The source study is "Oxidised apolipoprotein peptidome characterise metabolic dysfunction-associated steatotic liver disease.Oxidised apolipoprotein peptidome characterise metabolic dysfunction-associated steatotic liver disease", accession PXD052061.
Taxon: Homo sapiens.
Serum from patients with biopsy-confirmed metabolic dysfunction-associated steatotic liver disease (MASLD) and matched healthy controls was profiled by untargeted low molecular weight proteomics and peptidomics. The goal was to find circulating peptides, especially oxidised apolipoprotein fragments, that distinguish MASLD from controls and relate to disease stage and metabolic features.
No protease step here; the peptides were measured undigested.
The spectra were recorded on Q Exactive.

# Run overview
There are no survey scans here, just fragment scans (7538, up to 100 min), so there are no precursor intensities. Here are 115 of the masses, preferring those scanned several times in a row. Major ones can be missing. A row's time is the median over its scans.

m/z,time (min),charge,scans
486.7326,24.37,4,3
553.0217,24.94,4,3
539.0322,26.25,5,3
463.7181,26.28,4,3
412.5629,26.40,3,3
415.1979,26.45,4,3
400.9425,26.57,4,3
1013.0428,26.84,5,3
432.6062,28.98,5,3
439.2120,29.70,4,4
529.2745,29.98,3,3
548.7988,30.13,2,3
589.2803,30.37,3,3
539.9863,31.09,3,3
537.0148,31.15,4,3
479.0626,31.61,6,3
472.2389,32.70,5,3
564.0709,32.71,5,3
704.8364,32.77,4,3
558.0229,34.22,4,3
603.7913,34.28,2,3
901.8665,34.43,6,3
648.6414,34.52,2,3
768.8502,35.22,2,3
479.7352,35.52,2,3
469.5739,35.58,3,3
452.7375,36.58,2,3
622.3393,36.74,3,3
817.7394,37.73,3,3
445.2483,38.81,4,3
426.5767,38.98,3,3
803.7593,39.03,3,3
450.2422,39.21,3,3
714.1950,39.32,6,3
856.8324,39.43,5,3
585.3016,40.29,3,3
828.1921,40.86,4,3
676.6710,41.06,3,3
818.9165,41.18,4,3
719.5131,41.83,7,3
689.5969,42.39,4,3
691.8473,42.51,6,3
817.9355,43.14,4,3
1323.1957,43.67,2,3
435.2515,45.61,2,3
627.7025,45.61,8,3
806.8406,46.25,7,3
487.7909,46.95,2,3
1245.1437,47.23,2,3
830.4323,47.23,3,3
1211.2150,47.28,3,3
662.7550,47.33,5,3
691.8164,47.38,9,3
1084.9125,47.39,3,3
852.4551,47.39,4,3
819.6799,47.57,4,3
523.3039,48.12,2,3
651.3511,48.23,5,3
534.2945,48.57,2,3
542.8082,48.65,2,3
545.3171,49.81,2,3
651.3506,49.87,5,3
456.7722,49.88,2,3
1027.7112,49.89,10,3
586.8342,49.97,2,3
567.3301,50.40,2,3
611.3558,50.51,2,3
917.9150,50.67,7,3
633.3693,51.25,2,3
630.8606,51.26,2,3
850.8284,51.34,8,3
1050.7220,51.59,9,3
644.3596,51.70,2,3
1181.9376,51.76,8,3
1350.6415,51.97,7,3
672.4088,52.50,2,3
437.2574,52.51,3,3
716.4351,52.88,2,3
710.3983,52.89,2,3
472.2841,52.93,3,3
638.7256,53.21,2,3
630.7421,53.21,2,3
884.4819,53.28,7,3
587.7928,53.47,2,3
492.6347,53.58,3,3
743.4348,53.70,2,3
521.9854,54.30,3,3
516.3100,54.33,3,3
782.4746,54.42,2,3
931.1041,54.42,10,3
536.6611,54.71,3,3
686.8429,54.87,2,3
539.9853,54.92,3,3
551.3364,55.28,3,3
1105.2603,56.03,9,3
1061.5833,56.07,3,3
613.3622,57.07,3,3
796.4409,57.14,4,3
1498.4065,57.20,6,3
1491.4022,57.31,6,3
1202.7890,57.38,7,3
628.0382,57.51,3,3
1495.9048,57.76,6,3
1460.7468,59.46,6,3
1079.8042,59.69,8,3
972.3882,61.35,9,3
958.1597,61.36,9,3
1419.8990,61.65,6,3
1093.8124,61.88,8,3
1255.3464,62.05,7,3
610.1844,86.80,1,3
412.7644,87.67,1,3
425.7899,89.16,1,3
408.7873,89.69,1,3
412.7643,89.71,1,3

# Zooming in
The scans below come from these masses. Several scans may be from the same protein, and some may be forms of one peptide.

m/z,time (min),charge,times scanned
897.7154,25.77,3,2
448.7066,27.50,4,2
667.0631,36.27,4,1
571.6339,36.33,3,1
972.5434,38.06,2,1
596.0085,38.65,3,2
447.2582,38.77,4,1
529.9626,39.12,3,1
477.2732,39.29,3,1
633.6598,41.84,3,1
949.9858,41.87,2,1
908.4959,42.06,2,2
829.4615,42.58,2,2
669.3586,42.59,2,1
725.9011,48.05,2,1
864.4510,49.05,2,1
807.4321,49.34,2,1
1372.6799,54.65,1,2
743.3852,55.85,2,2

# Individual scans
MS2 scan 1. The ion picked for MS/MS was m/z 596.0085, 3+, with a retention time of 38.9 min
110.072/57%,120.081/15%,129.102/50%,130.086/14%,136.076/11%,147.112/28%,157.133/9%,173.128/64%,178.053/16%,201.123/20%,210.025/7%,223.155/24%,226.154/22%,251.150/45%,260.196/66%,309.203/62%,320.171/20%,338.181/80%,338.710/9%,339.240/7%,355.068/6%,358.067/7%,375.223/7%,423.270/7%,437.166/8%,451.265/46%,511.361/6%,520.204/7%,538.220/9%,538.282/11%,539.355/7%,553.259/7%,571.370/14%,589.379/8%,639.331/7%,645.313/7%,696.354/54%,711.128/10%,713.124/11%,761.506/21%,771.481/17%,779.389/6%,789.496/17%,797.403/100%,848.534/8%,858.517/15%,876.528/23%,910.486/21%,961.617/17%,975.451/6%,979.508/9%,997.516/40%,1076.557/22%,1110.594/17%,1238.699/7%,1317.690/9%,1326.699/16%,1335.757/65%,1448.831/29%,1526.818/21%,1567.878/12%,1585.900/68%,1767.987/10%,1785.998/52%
Fragment annotation: 147.112: y1 +K; 260.196: y2 +L; 375.223: y3 +D; 538.282: y4 +Y; 639.331: y5 +T; 320.171: y5++; 696.354: y6 +G; 797.403: y7 +T; 910.486: y8 +I; 997.516: y9 +S; 1110.594: y10 +L; 1238.699: y11 +K; 1335.757: y12 +P; 1448.831: y13 +L; 1585.900: y14 +H; 201.123: b2 +SL; 338.181: b3 +H; 451.265: b4 +L; 338.710: b6++ +PK; 789.496: b7 +L; 876.528: b8 +S; 1526.818: b14; 129.102: y1-H2O; 130.086: y1-NH3; 779.389: y7-H2O; 979.508: y9-H2O; 1567.878: y14-H2O; 771.481: b7-H2O; 858.517: b8-H2O; 173.128: a2; 423.270: a4; 761.506: a7; 848.534: a8; 1785.998: p; 223.155: LH-CO internal; 226.154: PK internal; 251.150: LH internal; 339.240: LPK internal; 437.166: GTYD internal; 539.355: PKLSI internal; 110.072: imm(H); 136.076: imm(Y)
Peptide: SLHLPKLSITGTYDLK
Match confidence: 99%

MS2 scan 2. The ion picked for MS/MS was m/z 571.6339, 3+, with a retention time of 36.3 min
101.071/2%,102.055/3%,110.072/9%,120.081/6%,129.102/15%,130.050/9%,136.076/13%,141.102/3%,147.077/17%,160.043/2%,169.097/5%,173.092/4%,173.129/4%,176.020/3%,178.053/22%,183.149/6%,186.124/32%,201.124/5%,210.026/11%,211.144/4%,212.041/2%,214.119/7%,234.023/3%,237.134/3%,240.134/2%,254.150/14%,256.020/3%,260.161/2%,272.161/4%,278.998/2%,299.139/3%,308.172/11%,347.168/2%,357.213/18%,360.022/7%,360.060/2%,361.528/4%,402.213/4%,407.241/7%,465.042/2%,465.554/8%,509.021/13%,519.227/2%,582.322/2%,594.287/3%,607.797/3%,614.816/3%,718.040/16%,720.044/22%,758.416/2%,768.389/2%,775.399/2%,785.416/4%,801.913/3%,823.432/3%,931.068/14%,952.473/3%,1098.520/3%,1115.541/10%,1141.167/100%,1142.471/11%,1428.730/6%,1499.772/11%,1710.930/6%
Fragment annotation: 594.287: y5; 823.432: y7 +TK; 952.473: y8 +E; 1115.541: y9 +Y; 614.816: y10++ +I; 1428.730: y12 +SL; 1499.772: y13 +A; 214.119: b2 +NV; 1098.520: y9-NH3; 186.124: a2; 102.055: imm(E); 120.081: imm(F); 136.076: imm(Y)
Peptide: NVASLIYETKGEKNF
Match confidence: 99%

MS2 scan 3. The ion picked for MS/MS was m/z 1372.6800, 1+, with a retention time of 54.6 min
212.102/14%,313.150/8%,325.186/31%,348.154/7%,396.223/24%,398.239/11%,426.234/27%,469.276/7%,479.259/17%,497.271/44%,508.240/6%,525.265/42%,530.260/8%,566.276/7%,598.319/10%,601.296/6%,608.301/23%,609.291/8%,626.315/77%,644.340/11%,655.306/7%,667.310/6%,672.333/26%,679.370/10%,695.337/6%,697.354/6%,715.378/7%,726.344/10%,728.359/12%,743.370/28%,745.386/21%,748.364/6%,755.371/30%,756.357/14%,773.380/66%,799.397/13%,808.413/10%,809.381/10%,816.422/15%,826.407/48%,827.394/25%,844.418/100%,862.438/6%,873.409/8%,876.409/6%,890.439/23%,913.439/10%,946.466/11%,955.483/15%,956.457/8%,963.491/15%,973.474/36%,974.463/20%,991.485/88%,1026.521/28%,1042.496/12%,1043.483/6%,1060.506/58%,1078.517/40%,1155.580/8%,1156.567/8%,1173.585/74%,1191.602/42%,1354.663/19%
Fragment annotation: 876.409: y7; 313.150: b3 +TPN; 426.234: b4 +L; 497.271: b5 +A; 626.315: b6 +E; 773.380: b7 +F; 844.418: b8 +A; 991.485: b9 +F; 1078.517: b10 +S; 1191.602: b11 +L; 1156.567: y10-H2O; 608.301: b6-H2O; 609.291: b6-NH3; 755.371: b7-H2O; 756.357: b7-NH3; 826.407: b8-H2O; 827.394: b8-NH3; 973.474: b9-H2O; 974.463: b9-NH3; 1060.506: b10-H2O; 1173.585: b11-H2O; 398.239: a4; 469.276: a5; 598.319: a6; 745.386: a7; 816.422: a8; 963.491: a9; 1354.663: p-H2O; 212.102: PN internal; 325.186: PNL internal; 348.154: AEF internal; 396.223: PNLA internal; 525.265: PNLAE internal; 672.333: PNLAEF internal
Peptide: TPNLAEFAFSLY
Match confidence: 99%

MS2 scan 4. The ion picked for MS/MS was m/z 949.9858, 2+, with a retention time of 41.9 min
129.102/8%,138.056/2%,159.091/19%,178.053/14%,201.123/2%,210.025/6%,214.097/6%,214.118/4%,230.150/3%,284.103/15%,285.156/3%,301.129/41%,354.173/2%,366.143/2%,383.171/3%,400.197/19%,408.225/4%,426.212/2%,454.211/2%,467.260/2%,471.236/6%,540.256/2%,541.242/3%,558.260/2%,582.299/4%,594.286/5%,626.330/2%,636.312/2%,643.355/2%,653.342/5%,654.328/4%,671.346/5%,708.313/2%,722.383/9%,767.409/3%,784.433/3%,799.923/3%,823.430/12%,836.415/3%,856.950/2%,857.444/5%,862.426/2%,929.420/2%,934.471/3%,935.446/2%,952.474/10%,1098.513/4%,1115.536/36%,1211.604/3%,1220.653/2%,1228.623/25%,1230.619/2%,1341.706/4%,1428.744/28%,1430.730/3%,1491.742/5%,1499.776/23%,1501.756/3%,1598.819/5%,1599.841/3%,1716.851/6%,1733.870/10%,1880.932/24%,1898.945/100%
Relative to scan 2, this peptide measures about 186.08 Da heavier. Recurring here: that scan's y5, y7, y8, y9, y12 and y13. Shifted by that mass: scan 2's b2 to 400.197 (b3 here).
Fragment annotation: 408.225: y3 +KNF; 594.286: y5 +GE; 722.383: y6 +K; 823.430: y7 +T; 952.474: y8 +E; 1115.536: y9 +Y; 1228.623: y10 +I; 1341.706: y11 +L; 1428.744: y12 +S; 1499.776: y13 +A; 1598.819: y14 +V; 799.923: y14++; 856.950: y15++ +N; 301.129: b2 +WN; 400.197: b3 +V; 471.236: b4 +A; 558.260: b5 +S; 671.346: b6 +L; 784.433: b7 +I; 653.342: b11++; 1491.742: b13 +GE; 1733.870: b15 +KN; 934.471: y8-H2O; 935.446: y8-NH3; 1098.513: y9-NH3; 1211.604: y10-NH3; 284.103: b2-NH3; 383.171: b3-NH3; 454.211: b4-NH3; 540.256: b5-H2O; 541.242: b5-NH3; 654.328: b6-NH3; 767.409: b7-NH3; 1716.851: b15-NH3; 643.355: a6; 201.123: SL internal; 214.118: NV internal; 230.150: TK internal; 285.156: NVA internal; 159.091: imm(W)
Peptide: WNVASLIYETKGEKNF
Match confidence: 99%

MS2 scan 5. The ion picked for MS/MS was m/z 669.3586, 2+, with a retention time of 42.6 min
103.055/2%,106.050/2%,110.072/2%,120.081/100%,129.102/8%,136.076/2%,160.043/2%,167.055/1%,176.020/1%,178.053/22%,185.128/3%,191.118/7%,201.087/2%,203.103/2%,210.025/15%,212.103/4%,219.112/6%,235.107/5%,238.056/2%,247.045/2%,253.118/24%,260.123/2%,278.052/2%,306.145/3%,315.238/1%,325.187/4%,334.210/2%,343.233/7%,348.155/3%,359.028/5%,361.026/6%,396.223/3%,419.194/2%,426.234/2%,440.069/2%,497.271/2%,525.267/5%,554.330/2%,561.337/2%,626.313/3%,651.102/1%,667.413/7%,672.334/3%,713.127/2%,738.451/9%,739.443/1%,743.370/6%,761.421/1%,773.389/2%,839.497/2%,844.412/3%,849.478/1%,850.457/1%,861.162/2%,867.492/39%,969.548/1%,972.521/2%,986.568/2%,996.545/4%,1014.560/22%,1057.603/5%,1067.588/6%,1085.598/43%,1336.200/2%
Fragment annotation: 106.050: y1 +S; 253.118: y2 +F; 343.233: b3 +KIT; 554.330: b5 +PN; 667.413: b6 +L; 334.210: b6++; 738.451: b7 +A; 867.492: b8 +E; 1014.560: b9 +F; 1085.598: b10 +A; 235.107: y2-H2O; 306.145: y3-H2O; 849.478: b8-H2O; 996.545: b9-H2O; 1067.588: b10-H2O; 315.238: a3; 839.497: a8; 986.568: a9; 1057.603: a10; 185.128: LA internal; 191.118: FA-CO internal; 201.087: AE internal; 212.103: PN internal; 219.112: FA internal; 325.187: PNL internal; 348.155: AEF internal; 396.223: PNLA internal; 419.194: AEFA internal; 426.234: ITPN internal; 525.267: PNLAE internal; 672.334: PNLAEF internal; 120.081: imm(F)
Peptide: KITPNLAEFAFS
Match confidence: 99%

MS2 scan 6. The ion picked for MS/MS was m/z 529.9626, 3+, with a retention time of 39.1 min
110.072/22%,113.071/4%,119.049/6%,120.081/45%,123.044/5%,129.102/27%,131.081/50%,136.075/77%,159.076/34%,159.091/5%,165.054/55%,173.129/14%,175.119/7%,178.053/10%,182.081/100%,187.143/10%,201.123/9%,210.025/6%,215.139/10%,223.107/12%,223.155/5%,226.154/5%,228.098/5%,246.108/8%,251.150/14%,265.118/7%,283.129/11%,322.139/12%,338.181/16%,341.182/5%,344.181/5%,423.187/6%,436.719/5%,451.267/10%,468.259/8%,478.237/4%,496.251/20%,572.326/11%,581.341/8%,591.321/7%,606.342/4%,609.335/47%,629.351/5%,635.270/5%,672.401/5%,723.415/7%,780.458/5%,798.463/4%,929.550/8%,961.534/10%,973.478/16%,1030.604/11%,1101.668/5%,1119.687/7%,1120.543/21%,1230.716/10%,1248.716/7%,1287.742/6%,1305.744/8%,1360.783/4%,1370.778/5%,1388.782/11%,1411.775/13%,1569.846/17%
Fragment annotation: 182.081: y1 +Y; 283.129: y2 +T; 159.076: b2 +SA; 246.108: b3 +S; 496.251: b5 +LH; 609.335: b6 +L; 1305.744: b13; 265.118: y2-H2O; 322.139: y3-H2O; 423.187: y4-H2O; 961.534: y9-H2O; 606.342: y11-H2O++; 228.098: b3-H2O; 341.182: b4-H2O; 478.237: b5-H2O; 591.321: b6-H2O; 929.550: b9-H2O; 1230.716: b12-H2O; 1287.742: b13-H2O; 1388.782: b14-H2O; 131.081: a2; 468.259: a5; 581.341: a6; 173.129: SL-CO internal; 187.143: IT-CO internal; 201.123: SL internal; 215.139: IT internal; 223.155: LH-CO internal; 226.154: PK internal; 251.150: LH internal; 338.181: SLH internal; 451.267: SLHL internal; 110.072: imm(H); 136.075: imm(Y)
Peptide: SASLHLPKLSITGTY
Match confidence: 99%

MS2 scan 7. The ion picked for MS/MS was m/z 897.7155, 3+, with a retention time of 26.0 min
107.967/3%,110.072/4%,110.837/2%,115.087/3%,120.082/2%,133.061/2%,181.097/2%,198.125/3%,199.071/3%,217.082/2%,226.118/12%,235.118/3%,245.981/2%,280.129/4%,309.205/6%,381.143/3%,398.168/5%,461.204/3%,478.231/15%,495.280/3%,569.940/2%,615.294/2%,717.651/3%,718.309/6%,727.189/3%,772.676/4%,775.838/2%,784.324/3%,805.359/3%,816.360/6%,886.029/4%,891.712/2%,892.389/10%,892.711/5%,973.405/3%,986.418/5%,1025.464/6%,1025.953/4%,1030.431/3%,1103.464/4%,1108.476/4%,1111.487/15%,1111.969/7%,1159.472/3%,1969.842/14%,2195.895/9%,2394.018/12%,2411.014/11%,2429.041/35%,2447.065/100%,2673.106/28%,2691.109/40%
Fragment annotation: 133.061: y1 +N; 280.129: y2 +F; 478.231: y4 +PT; 615.294: y5 +H; 973.405: y8 +DQD; 718.309: y12++; 1025.464: y18++; 1111.487: y20++ +GD; 2447.065: y22 +PQ; 816.360: y22+++; 784.324: b8; 461.204: y4-NH3; 2429.041: y22-H2O; 1030.431: b19-NH3++; 2195.895: b20-H2O; 2394.018: b22-H2O; 217.082: a2; 891.712: p-H2O+++; 198.125: PQ-CO internal; 226.118: PQ internal; 235.118: HP internal; 398.168: DPQG internal; 110.072: imm(H); 120.082: imm(F)
Peptide: EDPQGDAAQKTDTSHHDQDHPTFN
Match confidence: 90%

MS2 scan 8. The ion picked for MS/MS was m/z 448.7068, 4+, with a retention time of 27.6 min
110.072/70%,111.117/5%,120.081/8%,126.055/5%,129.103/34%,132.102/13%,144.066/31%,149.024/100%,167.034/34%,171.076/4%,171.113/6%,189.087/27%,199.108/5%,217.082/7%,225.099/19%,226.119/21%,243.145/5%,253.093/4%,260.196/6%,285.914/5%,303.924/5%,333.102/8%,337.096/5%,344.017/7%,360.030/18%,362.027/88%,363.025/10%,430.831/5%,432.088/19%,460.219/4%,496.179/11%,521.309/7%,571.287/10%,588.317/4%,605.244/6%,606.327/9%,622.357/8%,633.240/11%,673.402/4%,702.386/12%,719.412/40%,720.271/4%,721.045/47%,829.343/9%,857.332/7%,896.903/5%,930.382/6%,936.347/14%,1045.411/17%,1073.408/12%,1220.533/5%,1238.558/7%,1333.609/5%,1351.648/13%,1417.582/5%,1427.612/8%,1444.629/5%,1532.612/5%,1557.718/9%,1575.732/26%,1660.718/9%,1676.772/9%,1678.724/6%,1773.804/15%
Fragment annotation: 132.102: y1 +I; 260.196: y2 +K; 521.309: y4 +FN; 622.357: y5 +T; 719.412: y6 +P; 1351.648: y11; 1575.732: y13 +SH; 1676.772: y14 +T; 217.082: b2 +DT; 936.347: b8; 1073.408: b9 +H; 1532.612: b13; 1660.718: b14 +K; 702.386: y6-NH3; 1557.718: y13-H2O; 189.087: a2; 1045.411: a9; 460.219: PTFN internal; 496.179: HDQD internal; 588.317: PTFNK internal; 110.072: imm(H); 120.081: imm(F)
Peptide: DTSHHDQDHPTFNKI
Match confidence: 99%

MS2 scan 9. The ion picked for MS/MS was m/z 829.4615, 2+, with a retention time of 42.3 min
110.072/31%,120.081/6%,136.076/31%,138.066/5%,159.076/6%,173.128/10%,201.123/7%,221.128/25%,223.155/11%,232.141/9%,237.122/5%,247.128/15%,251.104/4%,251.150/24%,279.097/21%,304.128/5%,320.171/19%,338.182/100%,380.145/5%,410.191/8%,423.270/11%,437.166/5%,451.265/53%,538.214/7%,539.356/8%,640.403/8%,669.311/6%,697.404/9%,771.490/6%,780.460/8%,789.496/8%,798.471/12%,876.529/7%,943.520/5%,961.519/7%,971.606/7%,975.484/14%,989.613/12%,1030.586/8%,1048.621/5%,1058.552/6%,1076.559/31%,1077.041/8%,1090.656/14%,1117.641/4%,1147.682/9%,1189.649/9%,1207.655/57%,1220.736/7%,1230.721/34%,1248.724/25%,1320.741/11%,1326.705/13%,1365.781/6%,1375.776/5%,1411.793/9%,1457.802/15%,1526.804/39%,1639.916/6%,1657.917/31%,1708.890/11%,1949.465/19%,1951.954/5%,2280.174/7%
Relative to scan 1, this peptide measures about 128.10 Da lighter. Recurring here: scan 1's b2, b3, b4, b7 and b8. Moved by the same mass: scan 1's y3 to 247.128 (y2 here), y4 to 410.191 (y3 here), y7 to 669.311 (y6 here), y12 to 1207.655 (y11 here), y13 to 1320.741 (y12 here).
Fragment annotation: 247.128: y2 +DL; 410.191: y3 +Y; 669.311: y6 +TGT; 1207.655: y11; 1320.741: y12 +L; 1457.802: y13 +H; 201.123: b2 +SL; 338.182: b3 +H; 451.265: b4 +L; 789.496: b7 +PKL; 876.529: b8 +S; 989.613: b9 +I; 1090.656: b10 +T; 1147.682: b11 +G; 1248.724: b12 +T; 1411.793: b13 +Y; 1189.649: y11-H2O; 320.171: b3-H2O; 771.490: b7-H2O; 971.606: b9-H2O; 1230.721: b12-H2O; 173.128: a2; 423.270: a4; 1220.736: a12; 1657.917: p; 159.076: TG internal; 223.155: LH-CO internal; 251.104: YD-CO internal; 251.150: LH internal; 279.097: YD internal; 380.145: TYD internal; 437.166: GTYD internal; 539.356: PKLSI internal; 640.403: PKLSIT internal; 110.072: imm(H); 136.076: imm(Y)
Peptide: SLHLPKLSITGTYDL
Match confidence: 99%

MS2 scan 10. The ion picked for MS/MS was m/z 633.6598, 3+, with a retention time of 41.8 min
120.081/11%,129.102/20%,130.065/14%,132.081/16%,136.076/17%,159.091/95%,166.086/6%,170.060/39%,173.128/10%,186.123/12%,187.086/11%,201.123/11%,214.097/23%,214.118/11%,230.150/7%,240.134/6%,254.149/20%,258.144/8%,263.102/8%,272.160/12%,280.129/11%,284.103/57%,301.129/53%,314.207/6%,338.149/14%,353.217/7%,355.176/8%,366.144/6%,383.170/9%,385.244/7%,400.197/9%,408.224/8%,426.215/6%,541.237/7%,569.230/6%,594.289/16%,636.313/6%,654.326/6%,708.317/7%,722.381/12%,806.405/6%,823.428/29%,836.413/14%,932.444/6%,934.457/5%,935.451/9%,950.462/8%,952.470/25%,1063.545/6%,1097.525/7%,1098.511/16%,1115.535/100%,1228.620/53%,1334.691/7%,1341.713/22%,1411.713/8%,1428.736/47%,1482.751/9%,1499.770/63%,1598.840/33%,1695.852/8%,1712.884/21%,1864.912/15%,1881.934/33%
Same neutral mass as scan 4, in a different charge state and at about the same time. The peaks in common include that scan's y7, y8, y9, y10, y11, y12, y13 and y14.
Fragment annotation: 166.086: y1 +F; 280.129: y2 +N; 408.224: y3 +K; 594.289: y5 +GE; 722.381: y6 +K; 823.428: y7 +T; 952.470: y8 +E; 1115.535: y9 +Y; 1228.620: y10 +I; 1341.713: y11 +L; 1428.736: y12 +S; 1499.770: y13 +A; 1598.840: y14 +V; 1712.884: y15 +N; 301.129: b2 +WN; 400.197: b3 +V; 263.102: y2-NH3; 806.405: y7-NH3; 934.457: y8-H2O; 935.451: y8-NH3; 1097.525: y9-H2O; 1098.511: y9-NH3; 1411.713: y12-NH3; 1482.751: y13-NH3; 1695.852: y15-NH3; 284.103: b2-NH3; 383.170: b3-NH3; 541.237: b5-NH3; 654.326: b6-NH3; 173.128: SL-CO internal; 186.123: KG internal; 201.123: SL internal; 214.118: NV internal; 230.150: TK internal; 240.134: EK-H2O internal; 254.149: ASL-H2O internal; 258.144: EK internal; 272.160: ASL internal; 314.207: SLI internal; 385.244: ASLI internal; 120.081: imm(F); 136.076: imm(Y); 159.091: imm(W)
Peptide: WNVASLIYETKGEKNF
Match confidence: 99%

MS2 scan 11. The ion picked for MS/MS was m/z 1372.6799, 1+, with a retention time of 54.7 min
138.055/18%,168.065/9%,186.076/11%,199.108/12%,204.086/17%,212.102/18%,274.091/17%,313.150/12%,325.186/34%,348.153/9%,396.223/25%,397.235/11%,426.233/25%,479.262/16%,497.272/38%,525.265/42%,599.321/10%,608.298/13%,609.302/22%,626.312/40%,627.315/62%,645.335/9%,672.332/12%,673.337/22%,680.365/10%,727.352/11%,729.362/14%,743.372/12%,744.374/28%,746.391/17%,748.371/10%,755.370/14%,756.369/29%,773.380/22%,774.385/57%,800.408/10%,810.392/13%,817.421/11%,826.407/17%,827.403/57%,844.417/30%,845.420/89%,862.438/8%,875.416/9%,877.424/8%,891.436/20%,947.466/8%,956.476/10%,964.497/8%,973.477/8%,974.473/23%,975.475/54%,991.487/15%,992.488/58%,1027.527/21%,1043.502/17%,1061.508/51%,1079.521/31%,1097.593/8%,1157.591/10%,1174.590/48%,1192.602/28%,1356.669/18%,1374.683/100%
The same precursor as scan 3 and at about the same time. Recurring here: scan 3's b3, b4, b5, b6, b7, b8 and b9.
Fragment annotation: 199.108: b2 +TP; 313.150: b3 +N; 426.233: b4 +L; 497.272: b5 +A; 626.312: b6 +E; 773.380: b7 +F; 844.417: b8 +A; 991.487: b9 +F; 729.362: y6-H2O; 608.298: b6-H2O; 755.370: b7-H2O; 826.407: b8-H2O; 973.477: b9-H2O; 325.186: PNL internal; 348.153: AEF internal; 396.223: PNLA internal; 525.265: PNLAE internal; 672.332: PNLAEF internal
Peptide: TPNLAEFAFSLY
Match confidence: 99%

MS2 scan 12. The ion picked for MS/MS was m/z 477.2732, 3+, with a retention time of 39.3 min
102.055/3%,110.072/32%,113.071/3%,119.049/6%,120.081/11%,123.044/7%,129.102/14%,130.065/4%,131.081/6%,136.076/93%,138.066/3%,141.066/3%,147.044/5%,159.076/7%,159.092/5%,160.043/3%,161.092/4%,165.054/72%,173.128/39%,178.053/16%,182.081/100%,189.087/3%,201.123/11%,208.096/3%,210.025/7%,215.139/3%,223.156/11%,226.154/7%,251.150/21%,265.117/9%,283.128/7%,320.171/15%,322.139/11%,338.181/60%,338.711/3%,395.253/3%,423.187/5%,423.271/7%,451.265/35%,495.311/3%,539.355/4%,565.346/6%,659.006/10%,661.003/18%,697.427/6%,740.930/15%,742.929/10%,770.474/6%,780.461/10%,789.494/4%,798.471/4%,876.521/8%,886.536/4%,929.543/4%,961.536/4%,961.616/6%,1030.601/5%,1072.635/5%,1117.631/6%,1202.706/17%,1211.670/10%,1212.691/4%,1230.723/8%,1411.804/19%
Against scan 6, the neutral mass is about 158.07 Da lighter. Recurring here: that scan's y1 and y2. Moved by the same mass: scan 6's b5 to 338.181 (b3 here), b6 to 451.265 (b4 here).
Fragment annotation: 182.081: y1 +Y; 283.128: y2 +T; 201.123: b2 +SL; 338.181: b3 +H; 451.265: b4 +L; 338.711: b6++ +PK; 789.494: b7 +L; 395.253: b7++; 876.521: b8 +S; 495.311: b9++ +I; 265.117: y2-H2O; 322.139: y3-H2O; 423.187: y4-H2O; 961.536: y9-H2O; 1211.670: y11-H2O; 320.171: b3-H2O; 565.346: b11-H2O++; 1230.723: b12-H2O; 173.128: a2; 423.271: a4; 131.081: TG-CO internal; 141.066: TG-H2O internal; 159.076: TG internal; 215.139: IT internal; 223.156: LH-CO internal; 226.154: PK internal; 251.150: LH internal; 539.355: PKLSI internal; 110.072: imm(H); 136.076: imm(Y)
Peptide: SLHLPKLSITGTY
Match confidence: 99%

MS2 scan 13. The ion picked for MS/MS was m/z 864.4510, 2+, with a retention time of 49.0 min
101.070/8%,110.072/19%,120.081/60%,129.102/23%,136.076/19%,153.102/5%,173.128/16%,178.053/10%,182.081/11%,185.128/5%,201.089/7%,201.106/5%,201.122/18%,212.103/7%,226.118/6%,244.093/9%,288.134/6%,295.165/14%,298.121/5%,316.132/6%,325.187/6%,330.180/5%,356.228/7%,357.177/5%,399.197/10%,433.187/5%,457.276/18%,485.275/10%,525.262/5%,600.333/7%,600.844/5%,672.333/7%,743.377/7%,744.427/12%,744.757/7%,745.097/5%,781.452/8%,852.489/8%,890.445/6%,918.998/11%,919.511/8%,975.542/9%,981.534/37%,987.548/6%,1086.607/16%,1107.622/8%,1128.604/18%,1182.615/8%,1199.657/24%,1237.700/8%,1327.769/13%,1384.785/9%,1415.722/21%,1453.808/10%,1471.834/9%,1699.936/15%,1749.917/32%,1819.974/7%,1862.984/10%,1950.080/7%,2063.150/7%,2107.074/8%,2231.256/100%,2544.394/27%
Compared with scan 3, this peptide measures about 355.21 Da heavier. Moved by the same mass: scan 3's b4 to 781.452 (b7 here), b5 to 852.489 (b8 here), b6 to 981.534 (b9 here), b7 to 1128.604 (b10 here).
Fragment annotation: 182.081: y1 +Y; 295.165: y2 +L; 356.228: b3 +NKI; 457.276: b4 +T; 781.452: b7 +PNL; 852.489: b8 +A; 981.534: b9 +E; 1128.604: b10 +F; 600.333: b11++ +A; 226.118: b2-NH3; 1182.615: b11-NH3; 1415.722: b13-H2O; 325.187: PNL internal; 525.262: PNLAE internal; 672.333: PNLAEF internal; 120.081: imm(F); 136.076: imm(Y)
Peptide: NKITPNLAEFAFSLY
Match confidence: 99%

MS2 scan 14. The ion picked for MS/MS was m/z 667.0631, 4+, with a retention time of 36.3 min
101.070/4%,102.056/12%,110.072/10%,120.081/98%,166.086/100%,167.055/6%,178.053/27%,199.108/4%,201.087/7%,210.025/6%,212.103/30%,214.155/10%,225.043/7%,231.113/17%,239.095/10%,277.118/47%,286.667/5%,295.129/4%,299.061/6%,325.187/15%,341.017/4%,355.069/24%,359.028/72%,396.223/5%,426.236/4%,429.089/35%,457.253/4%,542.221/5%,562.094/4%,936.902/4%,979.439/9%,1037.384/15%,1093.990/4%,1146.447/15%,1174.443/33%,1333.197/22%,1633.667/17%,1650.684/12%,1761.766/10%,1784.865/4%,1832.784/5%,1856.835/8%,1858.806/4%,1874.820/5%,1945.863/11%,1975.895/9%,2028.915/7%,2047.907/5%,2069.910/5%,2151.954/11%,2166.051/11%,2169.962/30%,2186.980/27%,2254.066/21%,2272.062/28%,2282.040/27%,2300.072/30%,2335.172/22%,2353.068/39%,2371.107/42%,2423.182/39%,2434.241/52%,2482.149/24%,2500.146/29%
Fragment annotation: 166.086: y1 +F; 295.129: y2 +E; 542.221: b5; 1037.384: b9; 1174.443: b10 +H; 1633.667: b14; 1761.766: b15 +K; 1874.820: b16 +I; 1975.895: b17 +T; 2186.980: b19 +PN; 1093.990: b19++; 2300.072: b20 +L; 2371.107: b21 +A; 2500.146: b22 +E; 277.118: y2-H2O; 1856.835: b16-H2O; 979.439: b17-H2O++; 2169.962: b19-NH3; 2282.040: b20-H2O; 2353.068: b21-H2O; 2482.149: b22-H2O; 2272.062: a20; 199.108: PT internal; 201.087: AE internal; 212.103: PN internal; 325.187: PNL internal; 396.223: PNLA internal; 426.236: ITPN internal; 101.070: imm(Q); 102.056: imm(E); 110.072: imm(H); 120.081: imm(F)
Peptide: TDTSHHDQDHPTFNKITPNLAEF
Match confidence: 99%

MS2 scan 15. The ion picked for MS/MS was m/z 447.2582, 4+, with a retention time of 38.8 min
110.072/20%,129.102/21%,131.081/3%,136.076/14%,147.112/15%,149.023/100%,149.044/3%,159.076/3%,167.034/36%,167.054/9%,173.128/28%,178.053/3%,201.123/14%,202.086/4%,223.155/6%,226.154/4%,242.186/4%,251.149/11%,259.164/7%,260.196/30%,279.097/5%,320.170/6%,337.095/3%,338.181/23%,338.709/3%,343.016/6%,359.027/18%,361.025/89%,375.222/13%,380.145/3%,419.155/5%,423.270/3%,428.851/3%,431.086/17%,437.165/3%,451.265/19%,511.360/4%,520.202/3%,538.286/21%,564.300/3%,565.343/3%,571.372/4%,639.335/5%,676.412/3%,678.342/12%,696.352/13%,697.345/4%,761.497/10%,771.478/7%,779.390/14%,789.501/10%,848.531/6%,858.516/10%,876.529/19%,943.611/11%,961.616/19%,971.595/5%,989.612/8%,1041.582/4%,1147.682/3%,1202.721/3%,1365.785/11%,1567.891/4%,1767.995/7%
Same neutral mass as scan 1, at another charge and at about the same time. The peaks in common include that scan's b8, y1, y2, y3, y4, y5, y5++ and y6.
Fragment annotation: 147.112: y1 +K; 260.196: y2 +L; 375.222: y3 +D; 538.286: y4 +Y; 639.335: y5 +T; 320.170: y5++; 696.352: y6 +G; 201.123: b2 +SL; 338.181: b3 +H; 451.265: b4 +L; 676.412: b6 +PK; 338.709: b6++; 789.501: b7 +L; 876.529: b8 +S; 989.612: b9 +I; 1147.682: b11 +TG; 129.102: y1-H2O; 242.186: y2-H2O; 678.342: y6-H2O; 779.390: y7-H2O; 1567.891: y14-H2O; 771.478: b7-H2O; 858.516: b8-H2O; 971.595: b9-H2O; 565.343: b11-H2O++; 173.128: a2; 423.270: a4; 761.497: a7; 848.531: a8; 961.616: a9; 131.081: TG-CO internal; 159.076: TG internal; 223.155: LH-CO internal; 226.154: PK internal; 251.149: LH internal; 279.097: YD internal; 380.145: TYD internal; 437.165: GTYD internal; 110.072: imm(H); 136.076: imm(Y)
Peptide: SLHLPKLSITGTYDLK
Match confidence: 99%

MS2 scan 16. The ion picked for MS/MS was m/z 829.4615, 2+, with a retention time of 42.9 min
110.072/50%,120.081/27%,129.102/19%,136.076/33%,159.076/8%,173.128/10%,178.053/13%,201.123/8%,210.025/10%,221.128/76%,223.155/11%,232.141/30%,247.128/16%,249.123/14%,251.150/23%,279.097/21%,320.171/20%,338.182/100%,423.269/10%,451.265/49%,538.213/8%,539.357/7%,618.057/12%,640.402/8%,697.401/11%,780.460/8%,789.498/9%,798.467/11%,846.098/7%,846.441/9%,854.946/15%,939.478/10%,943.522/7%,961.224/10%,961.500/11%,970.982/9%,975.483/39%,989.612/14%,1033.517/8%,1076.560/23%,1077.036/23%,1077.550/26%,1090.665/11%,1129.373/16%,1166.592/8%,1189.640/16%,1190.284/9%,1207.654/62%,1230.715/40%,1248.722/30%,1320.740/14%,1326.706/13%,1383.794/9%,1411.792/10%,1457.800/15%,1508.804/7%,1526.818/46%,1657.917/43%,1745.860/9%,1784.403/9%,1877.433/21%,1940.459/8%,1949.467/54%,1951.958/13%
The same precursor as scan 9. Shared peaks include scan 9's b9, b10, b12, b13, y2, y11, y12 and y13.
Fragment annotation: 247.128: y2 +DL; 1207.654: y11; 1320.740: y12 +L; 1457.800: y13 +H; 201.123: b2 +SL; 338.182: b3 +H; 451.265: b4 +L; 789.498: b7 +PKL; 989.612: b9 +SI; 1090.665: b10 +T; 1248.722: b12 +GT; 1411.792: b13 +Y; 1526.818: b14 +D; 1189.640: y11-H2O; 320.171: b3-H2O; 1230.715: b12-H2O; 697.401: b13-H2O++; 1508.804: b14-H2O; 173.128: a2; 423.269: a4; 1383.794: a13; 1657.917: p; 159.076: TG internal; 223.155: LH-CO internal; 251.150: LH internal; 279.097: YD internal; 539.357: PKLSI internal; 640.402: PKLSIT internal; 110.072: imm(H); 136.076: imm(Y)
Peptide: SLHLPKLSITGTYDL
Match confidence: 99%

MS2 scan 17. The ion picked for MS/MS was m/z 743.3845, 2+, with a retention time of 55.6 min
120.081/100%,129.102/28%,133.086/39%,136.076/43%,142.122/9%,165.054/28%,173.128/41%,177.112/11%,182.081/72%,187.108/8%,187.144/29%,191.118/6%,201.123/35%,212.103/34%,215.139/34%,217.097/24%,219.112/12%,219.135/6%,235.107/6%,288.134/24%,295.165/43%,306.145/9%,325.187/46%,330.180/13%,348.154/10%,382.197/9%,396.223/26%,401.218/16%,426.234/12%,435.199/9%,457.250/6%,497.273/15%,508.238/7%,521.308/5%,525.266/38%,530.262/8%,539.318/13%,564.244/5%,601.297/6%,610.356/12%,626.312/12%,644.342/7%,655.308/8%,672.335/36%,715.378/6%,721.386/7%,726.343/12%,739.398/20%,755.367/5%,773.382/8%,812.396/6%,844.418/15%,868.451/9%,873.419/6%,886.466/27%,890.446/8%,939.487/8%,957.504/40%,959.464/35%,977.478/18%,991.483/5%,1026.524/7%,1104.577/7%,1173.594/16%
Compared with scan 3, the neutral mass is about 113.08 Da heavier. Moved by the same mass: scan 3's b3 to 426.234 (b4 here), b4 to 539.318 (b5 here), b5 to 610.356 (b6 here), b6 to 739.398 (b7 here), b7 to 886.466 (b8 here).
Fragment annotation: 182.081: y1 +Y; 295.165: y2 +L; 382.197: y3 +S; 215.139: b2 +IT; 426.234: b4 +PN; 539.318: b5 +L; 610.356: b6 +A; 739.398: b7 +E; 886.466: b8 +F; 957.504: b9 +A; 1104.577: b10 +F; 521.308: b5-H2O; 721.386: b7-H2O; 868.451: b8-H2O; 939.487: b9-H2O; 1173.594: b11-H2O; 187.144: a2; 173.128: SL-CO internal; 191.118: FA-CO internal; 201.123: SL internal; 212.103: PN internal; 217.097: FS-H2O internal; 219.112: FA internal; 235.107: FS internal; 288.134: AFS-H2O internal; 306.145: AFS internal; 325.187: PNL internal; 348.154: AEF internal; 396.223: PNLA internal; 525.266: PNLAE internal; 672.335: PNLAEF internal; 120.081: imm(F); 136.076: imm(Y)
Peptide: ITPNLAEFAFSLY
Match confidence: 99%

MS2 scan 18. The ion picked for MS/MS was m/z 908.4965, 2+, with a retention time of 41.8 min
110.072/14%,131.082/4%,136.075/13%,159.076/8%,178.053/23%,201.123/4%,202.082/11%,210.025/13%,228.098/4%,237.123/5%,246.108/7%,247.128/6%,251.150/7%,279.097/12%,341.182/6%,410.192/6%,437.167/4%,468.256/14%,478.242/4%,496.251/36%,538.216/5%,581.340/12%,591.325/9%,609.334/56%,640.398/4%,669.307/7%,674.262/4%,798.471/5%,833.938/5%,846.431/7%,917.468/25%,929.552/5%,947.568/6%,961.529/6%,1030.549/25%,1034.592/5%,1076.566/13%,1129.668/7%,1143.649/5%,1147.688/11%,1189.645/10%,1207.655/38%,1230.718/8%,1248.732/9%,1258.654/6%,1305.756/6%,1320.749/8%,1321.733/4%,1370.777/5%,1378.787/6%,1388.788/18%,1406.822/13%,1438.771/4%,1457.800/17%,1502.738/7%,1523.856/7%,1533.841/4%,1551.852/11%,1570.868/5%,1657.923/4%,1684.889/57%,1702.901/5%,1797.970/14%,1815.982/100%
Relative to scan 9, this peptide measures about 158.07 Da heavier. Recurring here: that scan's y2, y3, y6, y11, y12 and y13. Shifted by that mass: that scan's b3 to 496.251 (b5 here), b4 to 609.334 (b6 here), b7 to 947.568 (b9 here), b8 to 1034.592 (b10 here), b9 to 1147.688 (b11 here).
Fragment annotation: 247.128: y2 +DL; 410.192: y3 +Y; 669.307: y6 +TGT; 1207.655: y11; 1320.749: y12 +L; 1457.800: y13 +H; 1657.923: y15 +SL; 159.076: b2 +SA; 246.108: b3 +S; 496.251: b5 +LH; 609.334: b6 +L; 947.568: b9 +PKL; 1034.592: b10 +S; 1147.688: b11 +I; 1248.732: b12 +T; 1305.756: b13 +G; 1684.889: b16 +TYD; 1189.645: y11-H2O; 228.098: b3-H2O; 341.182: b4-H2O; 478.242: b5-H2O; 591.325: b6-H2O; 929.552: b9-H2O; 1129.668: b11-H2O; 1230.718: b12-H2O; 1388.788: b14-H2O; 1551.852: b15-H2O; 833.938: b16-H2O++; 131.082: a2; 468.256: a5; 581.340: a6; 1815.982: p; 201.123: SL internal; 251.150: LH internal; 279.097: YD internal; 437.167: GTYD internal; 640.398: PKLSIT internal; 110.072: imm(H); 136.075: imm(Y)
Peptide: SASLHLPKLSITGTYDL
Match confidence: 99%

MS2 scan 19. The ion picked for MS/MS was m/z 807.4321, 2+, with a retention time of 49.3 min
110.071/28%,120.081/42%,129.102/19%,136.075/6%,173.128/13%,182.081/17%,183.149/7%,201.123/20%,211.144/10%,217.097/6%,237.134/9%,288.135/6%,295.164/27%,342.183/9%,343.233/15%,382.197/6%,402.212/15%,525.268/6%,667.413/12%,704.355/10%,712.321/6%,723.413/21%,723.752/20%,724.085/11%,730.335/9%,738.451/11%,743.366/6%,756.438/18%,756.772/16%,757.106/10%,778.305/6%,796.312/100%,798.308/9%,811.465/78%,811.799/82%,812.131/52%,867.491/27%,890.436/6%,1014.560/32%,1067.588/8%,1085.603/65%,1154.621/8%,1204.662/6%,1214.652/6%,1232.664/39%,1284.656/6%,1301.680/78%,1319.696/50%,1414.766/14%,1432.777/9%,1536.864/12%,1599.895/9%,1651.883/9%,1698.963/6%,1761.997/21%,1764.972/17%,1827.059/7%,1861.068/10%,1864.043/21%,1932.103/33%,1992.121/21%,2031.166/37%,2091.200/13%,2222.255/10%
Against scan 13, the neutral mass is about 114.04 Da lighter. Shared peaks include that scan's y1 and y2. Moved by the same mass: that scan's b4 to 343.233 (b3 here), b7 to 667.413 (b6 here), b8 to 738.451 (b7 here), b9 to 867.491 (b8 here), b10 to 1014.560 (b9 here).
Fragment annotation: 182.081: y1 +Y; 295.164: y2 +L; 382.197: y3 +S; 343.233: b3 +KIT; 667.413: b6 +PNL; 738.451: b7 +A; 867.491: b8 +E; 1014.560: b9 +F; 1085.603: b10 +A; 1232.664: b11 +F; 1319.696: b12 +S; 1432.777: b13 +L; 1067.588: b10-H2O; 1214.652: b11-H2O; 1301.680: b12-H2O; 1414.766: b13-H2O; 1204.662: a11; 525.268: PNLAE internal; 120.081: imm(F); 136.075: imm(Y)
Peptide: KITPNLAEFAFSLY
Match confidence: 99%

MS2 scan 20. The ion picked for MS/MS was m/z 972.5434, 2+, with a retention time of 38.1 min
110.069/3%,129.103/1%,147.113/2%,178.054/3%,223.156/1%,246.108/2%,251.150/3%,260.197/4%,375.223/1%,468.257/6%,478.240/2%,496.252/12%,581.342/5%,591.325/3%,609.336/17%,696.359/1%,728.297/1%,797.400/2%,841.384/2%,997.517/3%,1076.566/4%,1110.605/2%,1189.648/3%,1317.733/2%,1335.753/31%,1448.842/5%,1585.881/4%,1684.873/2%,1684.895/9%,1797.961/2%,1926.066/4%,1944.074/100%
Against scan 18, the neutral mass is about 128.09 Da heavier. Recurring here: scan 18's b3, b5, b6 and b16. Moved by the same mass: that scan's y2 to 375.223 (y3 here), y6 to 797.400 (y7 here), y11 to 1335.753 (y12 here), y12 to 1448.842 (y13 here), y13 to 1585.881 (y14 here).
Fragment annotation: 147.113: y1 +K; 260.197: y2 +L; 375.223: y3 +D; 696.359: y6 +GTY; 797.400: y7 +T; 997.517: y9 +SI; 1110.605: y10 +L; 1335.753: y12 +PK; 1448.842: y13 +L; 1585.881: y14 +H; 246.108: b3 +SAS; 496.252: b5 +LH; 609.336: b6 +L; 1684.895: b16; 1797.961: b17 +L; 129.103: y1-H2O; 1317.733: y12-H2O; 478.240: b5-H2O; 591.325: b6-H2O; 468.257: a5; 581.342: a6; 1944.074: p; 223.156: LH-CO internal; 251.150: LH internal
Peptide: SASLHLPKLSITGTYDLK
Match confidence: 99%

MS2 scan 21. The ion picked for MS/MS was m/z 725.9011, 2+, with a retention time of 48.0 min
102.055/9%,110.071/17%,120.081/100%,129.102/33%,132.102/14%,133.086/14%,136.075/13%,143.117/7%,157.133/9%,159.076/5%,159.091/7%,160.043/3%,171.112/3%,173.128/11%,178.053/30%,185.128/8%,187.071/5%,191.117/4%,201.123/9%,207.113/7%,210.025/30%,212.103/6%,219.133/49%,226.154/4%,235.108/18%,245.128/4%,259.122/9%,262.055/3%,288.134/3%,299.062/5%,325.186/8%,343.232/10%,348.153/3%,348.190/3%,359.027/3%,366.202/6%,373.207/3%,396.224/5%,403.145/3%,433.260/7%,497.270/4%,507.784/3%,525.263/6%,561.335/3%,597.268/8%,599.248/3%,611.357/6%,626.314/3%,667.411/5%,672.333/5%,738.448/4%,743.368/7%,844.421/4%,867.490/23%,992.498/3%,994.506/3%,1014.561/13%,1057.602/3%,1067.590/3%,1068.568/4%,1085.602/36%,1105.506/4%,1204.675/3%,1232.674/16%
Compared with scan 5, the neutral mass is about 113.09 Da heavier. Recurring here: scan 5's b3, b6, b7, b8, b9 and b10. Shifted by that mass: that scan's y1 to 219.133 (y2 here), y2 to 366.202 (y3 here).
Fragment annotation: 132.102: y1 +L; 219.133: y2 +S; 366.202: y3 +F; 343.232: b3 +KIT; 667.411: b6 +PNL; 738.448: b7 +A; 867.490: b8 +E; 1014.561: b9 +F; 507.784: b9++; 1085.602: b10 +A; 1232.674: b11 +F; 201.123: y2-H2O; 348.190: y3-H2O; 1067.590: b10-H2O; 1068.568: b10-NH3; 1057.602: a10; 1204.675: a11; 157.133: LA-CO internal; 185.128: LA internal; 207.113: FS-CO internal; 212.103: PN internal; 235.108: FS internal; 325.186: PNL internal; 348.153: AEF internal; 396.224: PNLA internal; 525.263: PNLAE internal; 672.333: PNLAEF internal; 102.055: imm(E); 120.081: imm(F)
Peptide: KITPNLAEFAFSL
Match confidence: 99%

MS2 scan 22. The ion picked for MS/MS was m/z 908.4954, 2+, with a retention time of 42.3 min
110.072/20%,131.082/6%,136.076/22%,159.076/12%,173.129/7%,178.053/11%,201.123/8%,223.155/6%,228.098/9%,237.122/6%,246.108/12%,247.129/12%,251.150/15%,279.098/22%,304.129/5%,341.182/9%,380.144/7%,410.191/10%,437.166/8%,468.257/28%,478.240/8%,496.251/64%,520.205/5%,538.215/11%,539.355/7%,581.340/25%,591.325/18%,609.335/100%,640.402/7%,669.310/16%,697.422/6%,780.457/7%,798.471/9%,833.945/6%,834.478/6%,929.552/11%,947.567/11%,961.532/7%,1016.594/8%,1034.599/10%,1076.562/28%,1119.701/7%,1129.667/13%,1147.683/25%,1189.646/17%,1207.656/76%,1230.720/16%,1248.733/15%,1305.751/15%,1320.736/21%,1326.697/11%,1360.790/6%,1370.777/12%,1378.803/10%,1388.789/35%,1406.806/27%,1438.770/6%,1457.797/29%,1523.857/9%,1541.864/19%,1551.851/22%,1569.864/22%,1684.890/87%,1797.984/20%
The same precursor as scan 18. Shared peaks include scan 18's b13, b16, y2, y3, y6, y11, y12 and y13.
Fragment annotation: 247.129: y2 +DL; 410.191: y3 +Y; 669.310: y6 +TGT; 1207.656: y11; 1320.736: y12 +L; 1457.797: y13 +H; 159.076: b2 +SA; 246.108: b3 +S; 496.251: b5 +LH; 609.335: b6 +L; 834.478: b8 +PK; 947.567: b9 +L; 1034.599: b10 +S; 1147.683: b11 +I; 1248.733: b12 +T; 1305.751: b13 +G; 1406.806: b14 +T; 1569.864: b15 +Y; 1684.890: b16 +D; 1189.646: y11-H2O; 228.098: b3-H2O; 341.182: b4-H2O; 478.240: b5-H2O; 591.325: b6-H2O; 929.552: b9-H2O; 1016.594: b10-H2O; 1129.667: b11-H2O; 1230.720: b12-H2O; 1388.789: b14-H2O; 1551.851: b15-H2O; 833.945: b16-H2O++; 131.082: a2; 468.257: a5; 581.340: a6; 1378.803: a14; 1541.864: a15; 173.129: SL-CO internal; 201.123: SL internal; 223.155: LH-CO internal; 251.150: LH internal; 279.098: YD internal; 380.144: TYD internal; 437.166: GTYD internal; 539.355: PKLSI internal; 640.402: PKLSIT internal; 110.072: imm(H); 136.076: imm(Y)
Peptide: SASLHLPKLSITGTYDL
Match confidence: 99%

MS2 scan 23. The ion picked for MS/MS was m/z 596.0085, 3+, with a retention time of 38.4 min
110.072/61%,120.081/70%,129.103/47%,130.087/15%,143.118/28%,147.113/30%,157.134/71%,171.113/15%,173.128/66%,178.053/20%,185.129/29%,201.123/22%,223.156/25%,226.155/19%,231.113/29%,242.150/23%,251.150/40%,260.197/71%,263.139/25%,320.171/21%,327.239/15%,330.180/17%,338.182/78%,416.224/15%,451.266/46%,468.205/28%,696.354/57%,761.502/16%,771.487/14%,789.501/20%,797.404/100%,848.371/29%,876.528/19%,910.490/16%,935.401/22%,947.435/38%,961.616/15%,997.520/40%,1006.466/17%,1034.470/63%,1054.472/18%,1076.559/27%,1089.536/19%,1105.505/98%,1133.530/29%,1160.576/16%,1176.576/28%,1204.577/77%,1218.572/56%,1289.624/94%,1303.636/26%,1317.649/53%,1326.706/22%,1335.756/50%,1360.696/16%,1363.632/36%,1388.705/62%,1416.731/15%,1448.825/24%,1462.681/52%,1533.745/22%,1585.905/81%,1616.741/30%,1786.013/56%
The same precursor as scan 1. Recurring here: that scan's y5++, y6, y7, y8, y9, y12, y13 and y14.
Fragment annotation: 147.113: y1 +K; 260.197: y2 +L; 320.171: y5++ +TYD; 696.354: y6 +G; 797.404: y7 +T; 910.490: y8 +I; 997.520: y9 +S; 1335.756: y12 +PKL; 1448.825: y13 +L; 1585.905: y14 +H; 201.123: b2 +SL; 338.182: b3 +H; 451.266: b4 +L; 789.501: b7 +PKL; 876.528: b8 +S; 129.103: y1-H2O; 130.087: y1-NH3; 771.487: b7-H2O; 173.128: a2; 761.502: a7; 1786.013: p; 110.072: imm(H)
Peptide: SLHLPKLSITGTYDLK
Match confidence: 99%

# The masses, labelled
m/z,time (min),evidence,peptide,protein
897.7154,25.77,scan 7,EDPQGDAAQKTDTSHHDQDHPTFN,SERPINA1
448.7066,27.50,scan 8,DTSHHDQDHPTFNKI,SERPINA1
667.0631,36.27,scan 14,TDTSHHDQDHPTFNKITPNLAEF,SERPINA1
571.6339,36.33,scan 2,NVASLIYETKGEKNF,C9
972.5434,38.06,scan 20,SASLHLPKLSITGTYDLK,SERPINA1
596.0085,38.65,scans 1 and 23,SLHLPKLSITGTYDLK,SERPINA1
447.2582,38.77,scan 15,SLHLPKLSITGTYDLK,SERPINA1
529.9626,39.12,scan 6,SASLHLPKLSITGTY,SERPINA1
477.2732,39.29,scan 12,SLHLPKLSITGTY,SERPINA1
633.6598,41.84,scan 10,WNVASLIYETKGEKNF,C9
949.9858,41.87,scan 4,WNVASLIYETKGEKNF,C9
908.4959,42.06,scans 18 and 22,SASLHLPKLSITGTYDL,SERPINA1
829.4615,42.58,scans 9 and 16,SLHLPKLSITGTYDL,SERPINA1
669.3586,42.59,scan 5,KITPNLAEFAFS,SERPINA1
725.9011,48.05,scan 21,KITPNLAEFAFSL,SERPINA1
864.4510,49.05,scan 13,NKITPNLAEFAFSLY,SERPINA1
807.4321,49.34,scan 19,KITPNLAEFAFSLY,SERPINA1
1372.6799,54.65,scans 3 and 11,TPNLAEFAFSLY,SERPINA1
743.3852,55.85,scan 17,ITPNLAEFAFSLY,SERPINA1

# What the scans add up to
- Scans 1, 3, 5, 6, 7, 8, 9, 11, 12, 13, 14, 15, 16, 17, 18, 19, 20, 21, 22 and 23: 15 peptides of Alpha-1-antitrypsin (SERPINA1, P01009). These scans cover residues 25-62 and 307-324 of its 418 residues.
- Scans 2, 4 and 10: 2 peptides of Complement component C9 (C9, P02748). These scans cover residues 197-212 of its 559 residues.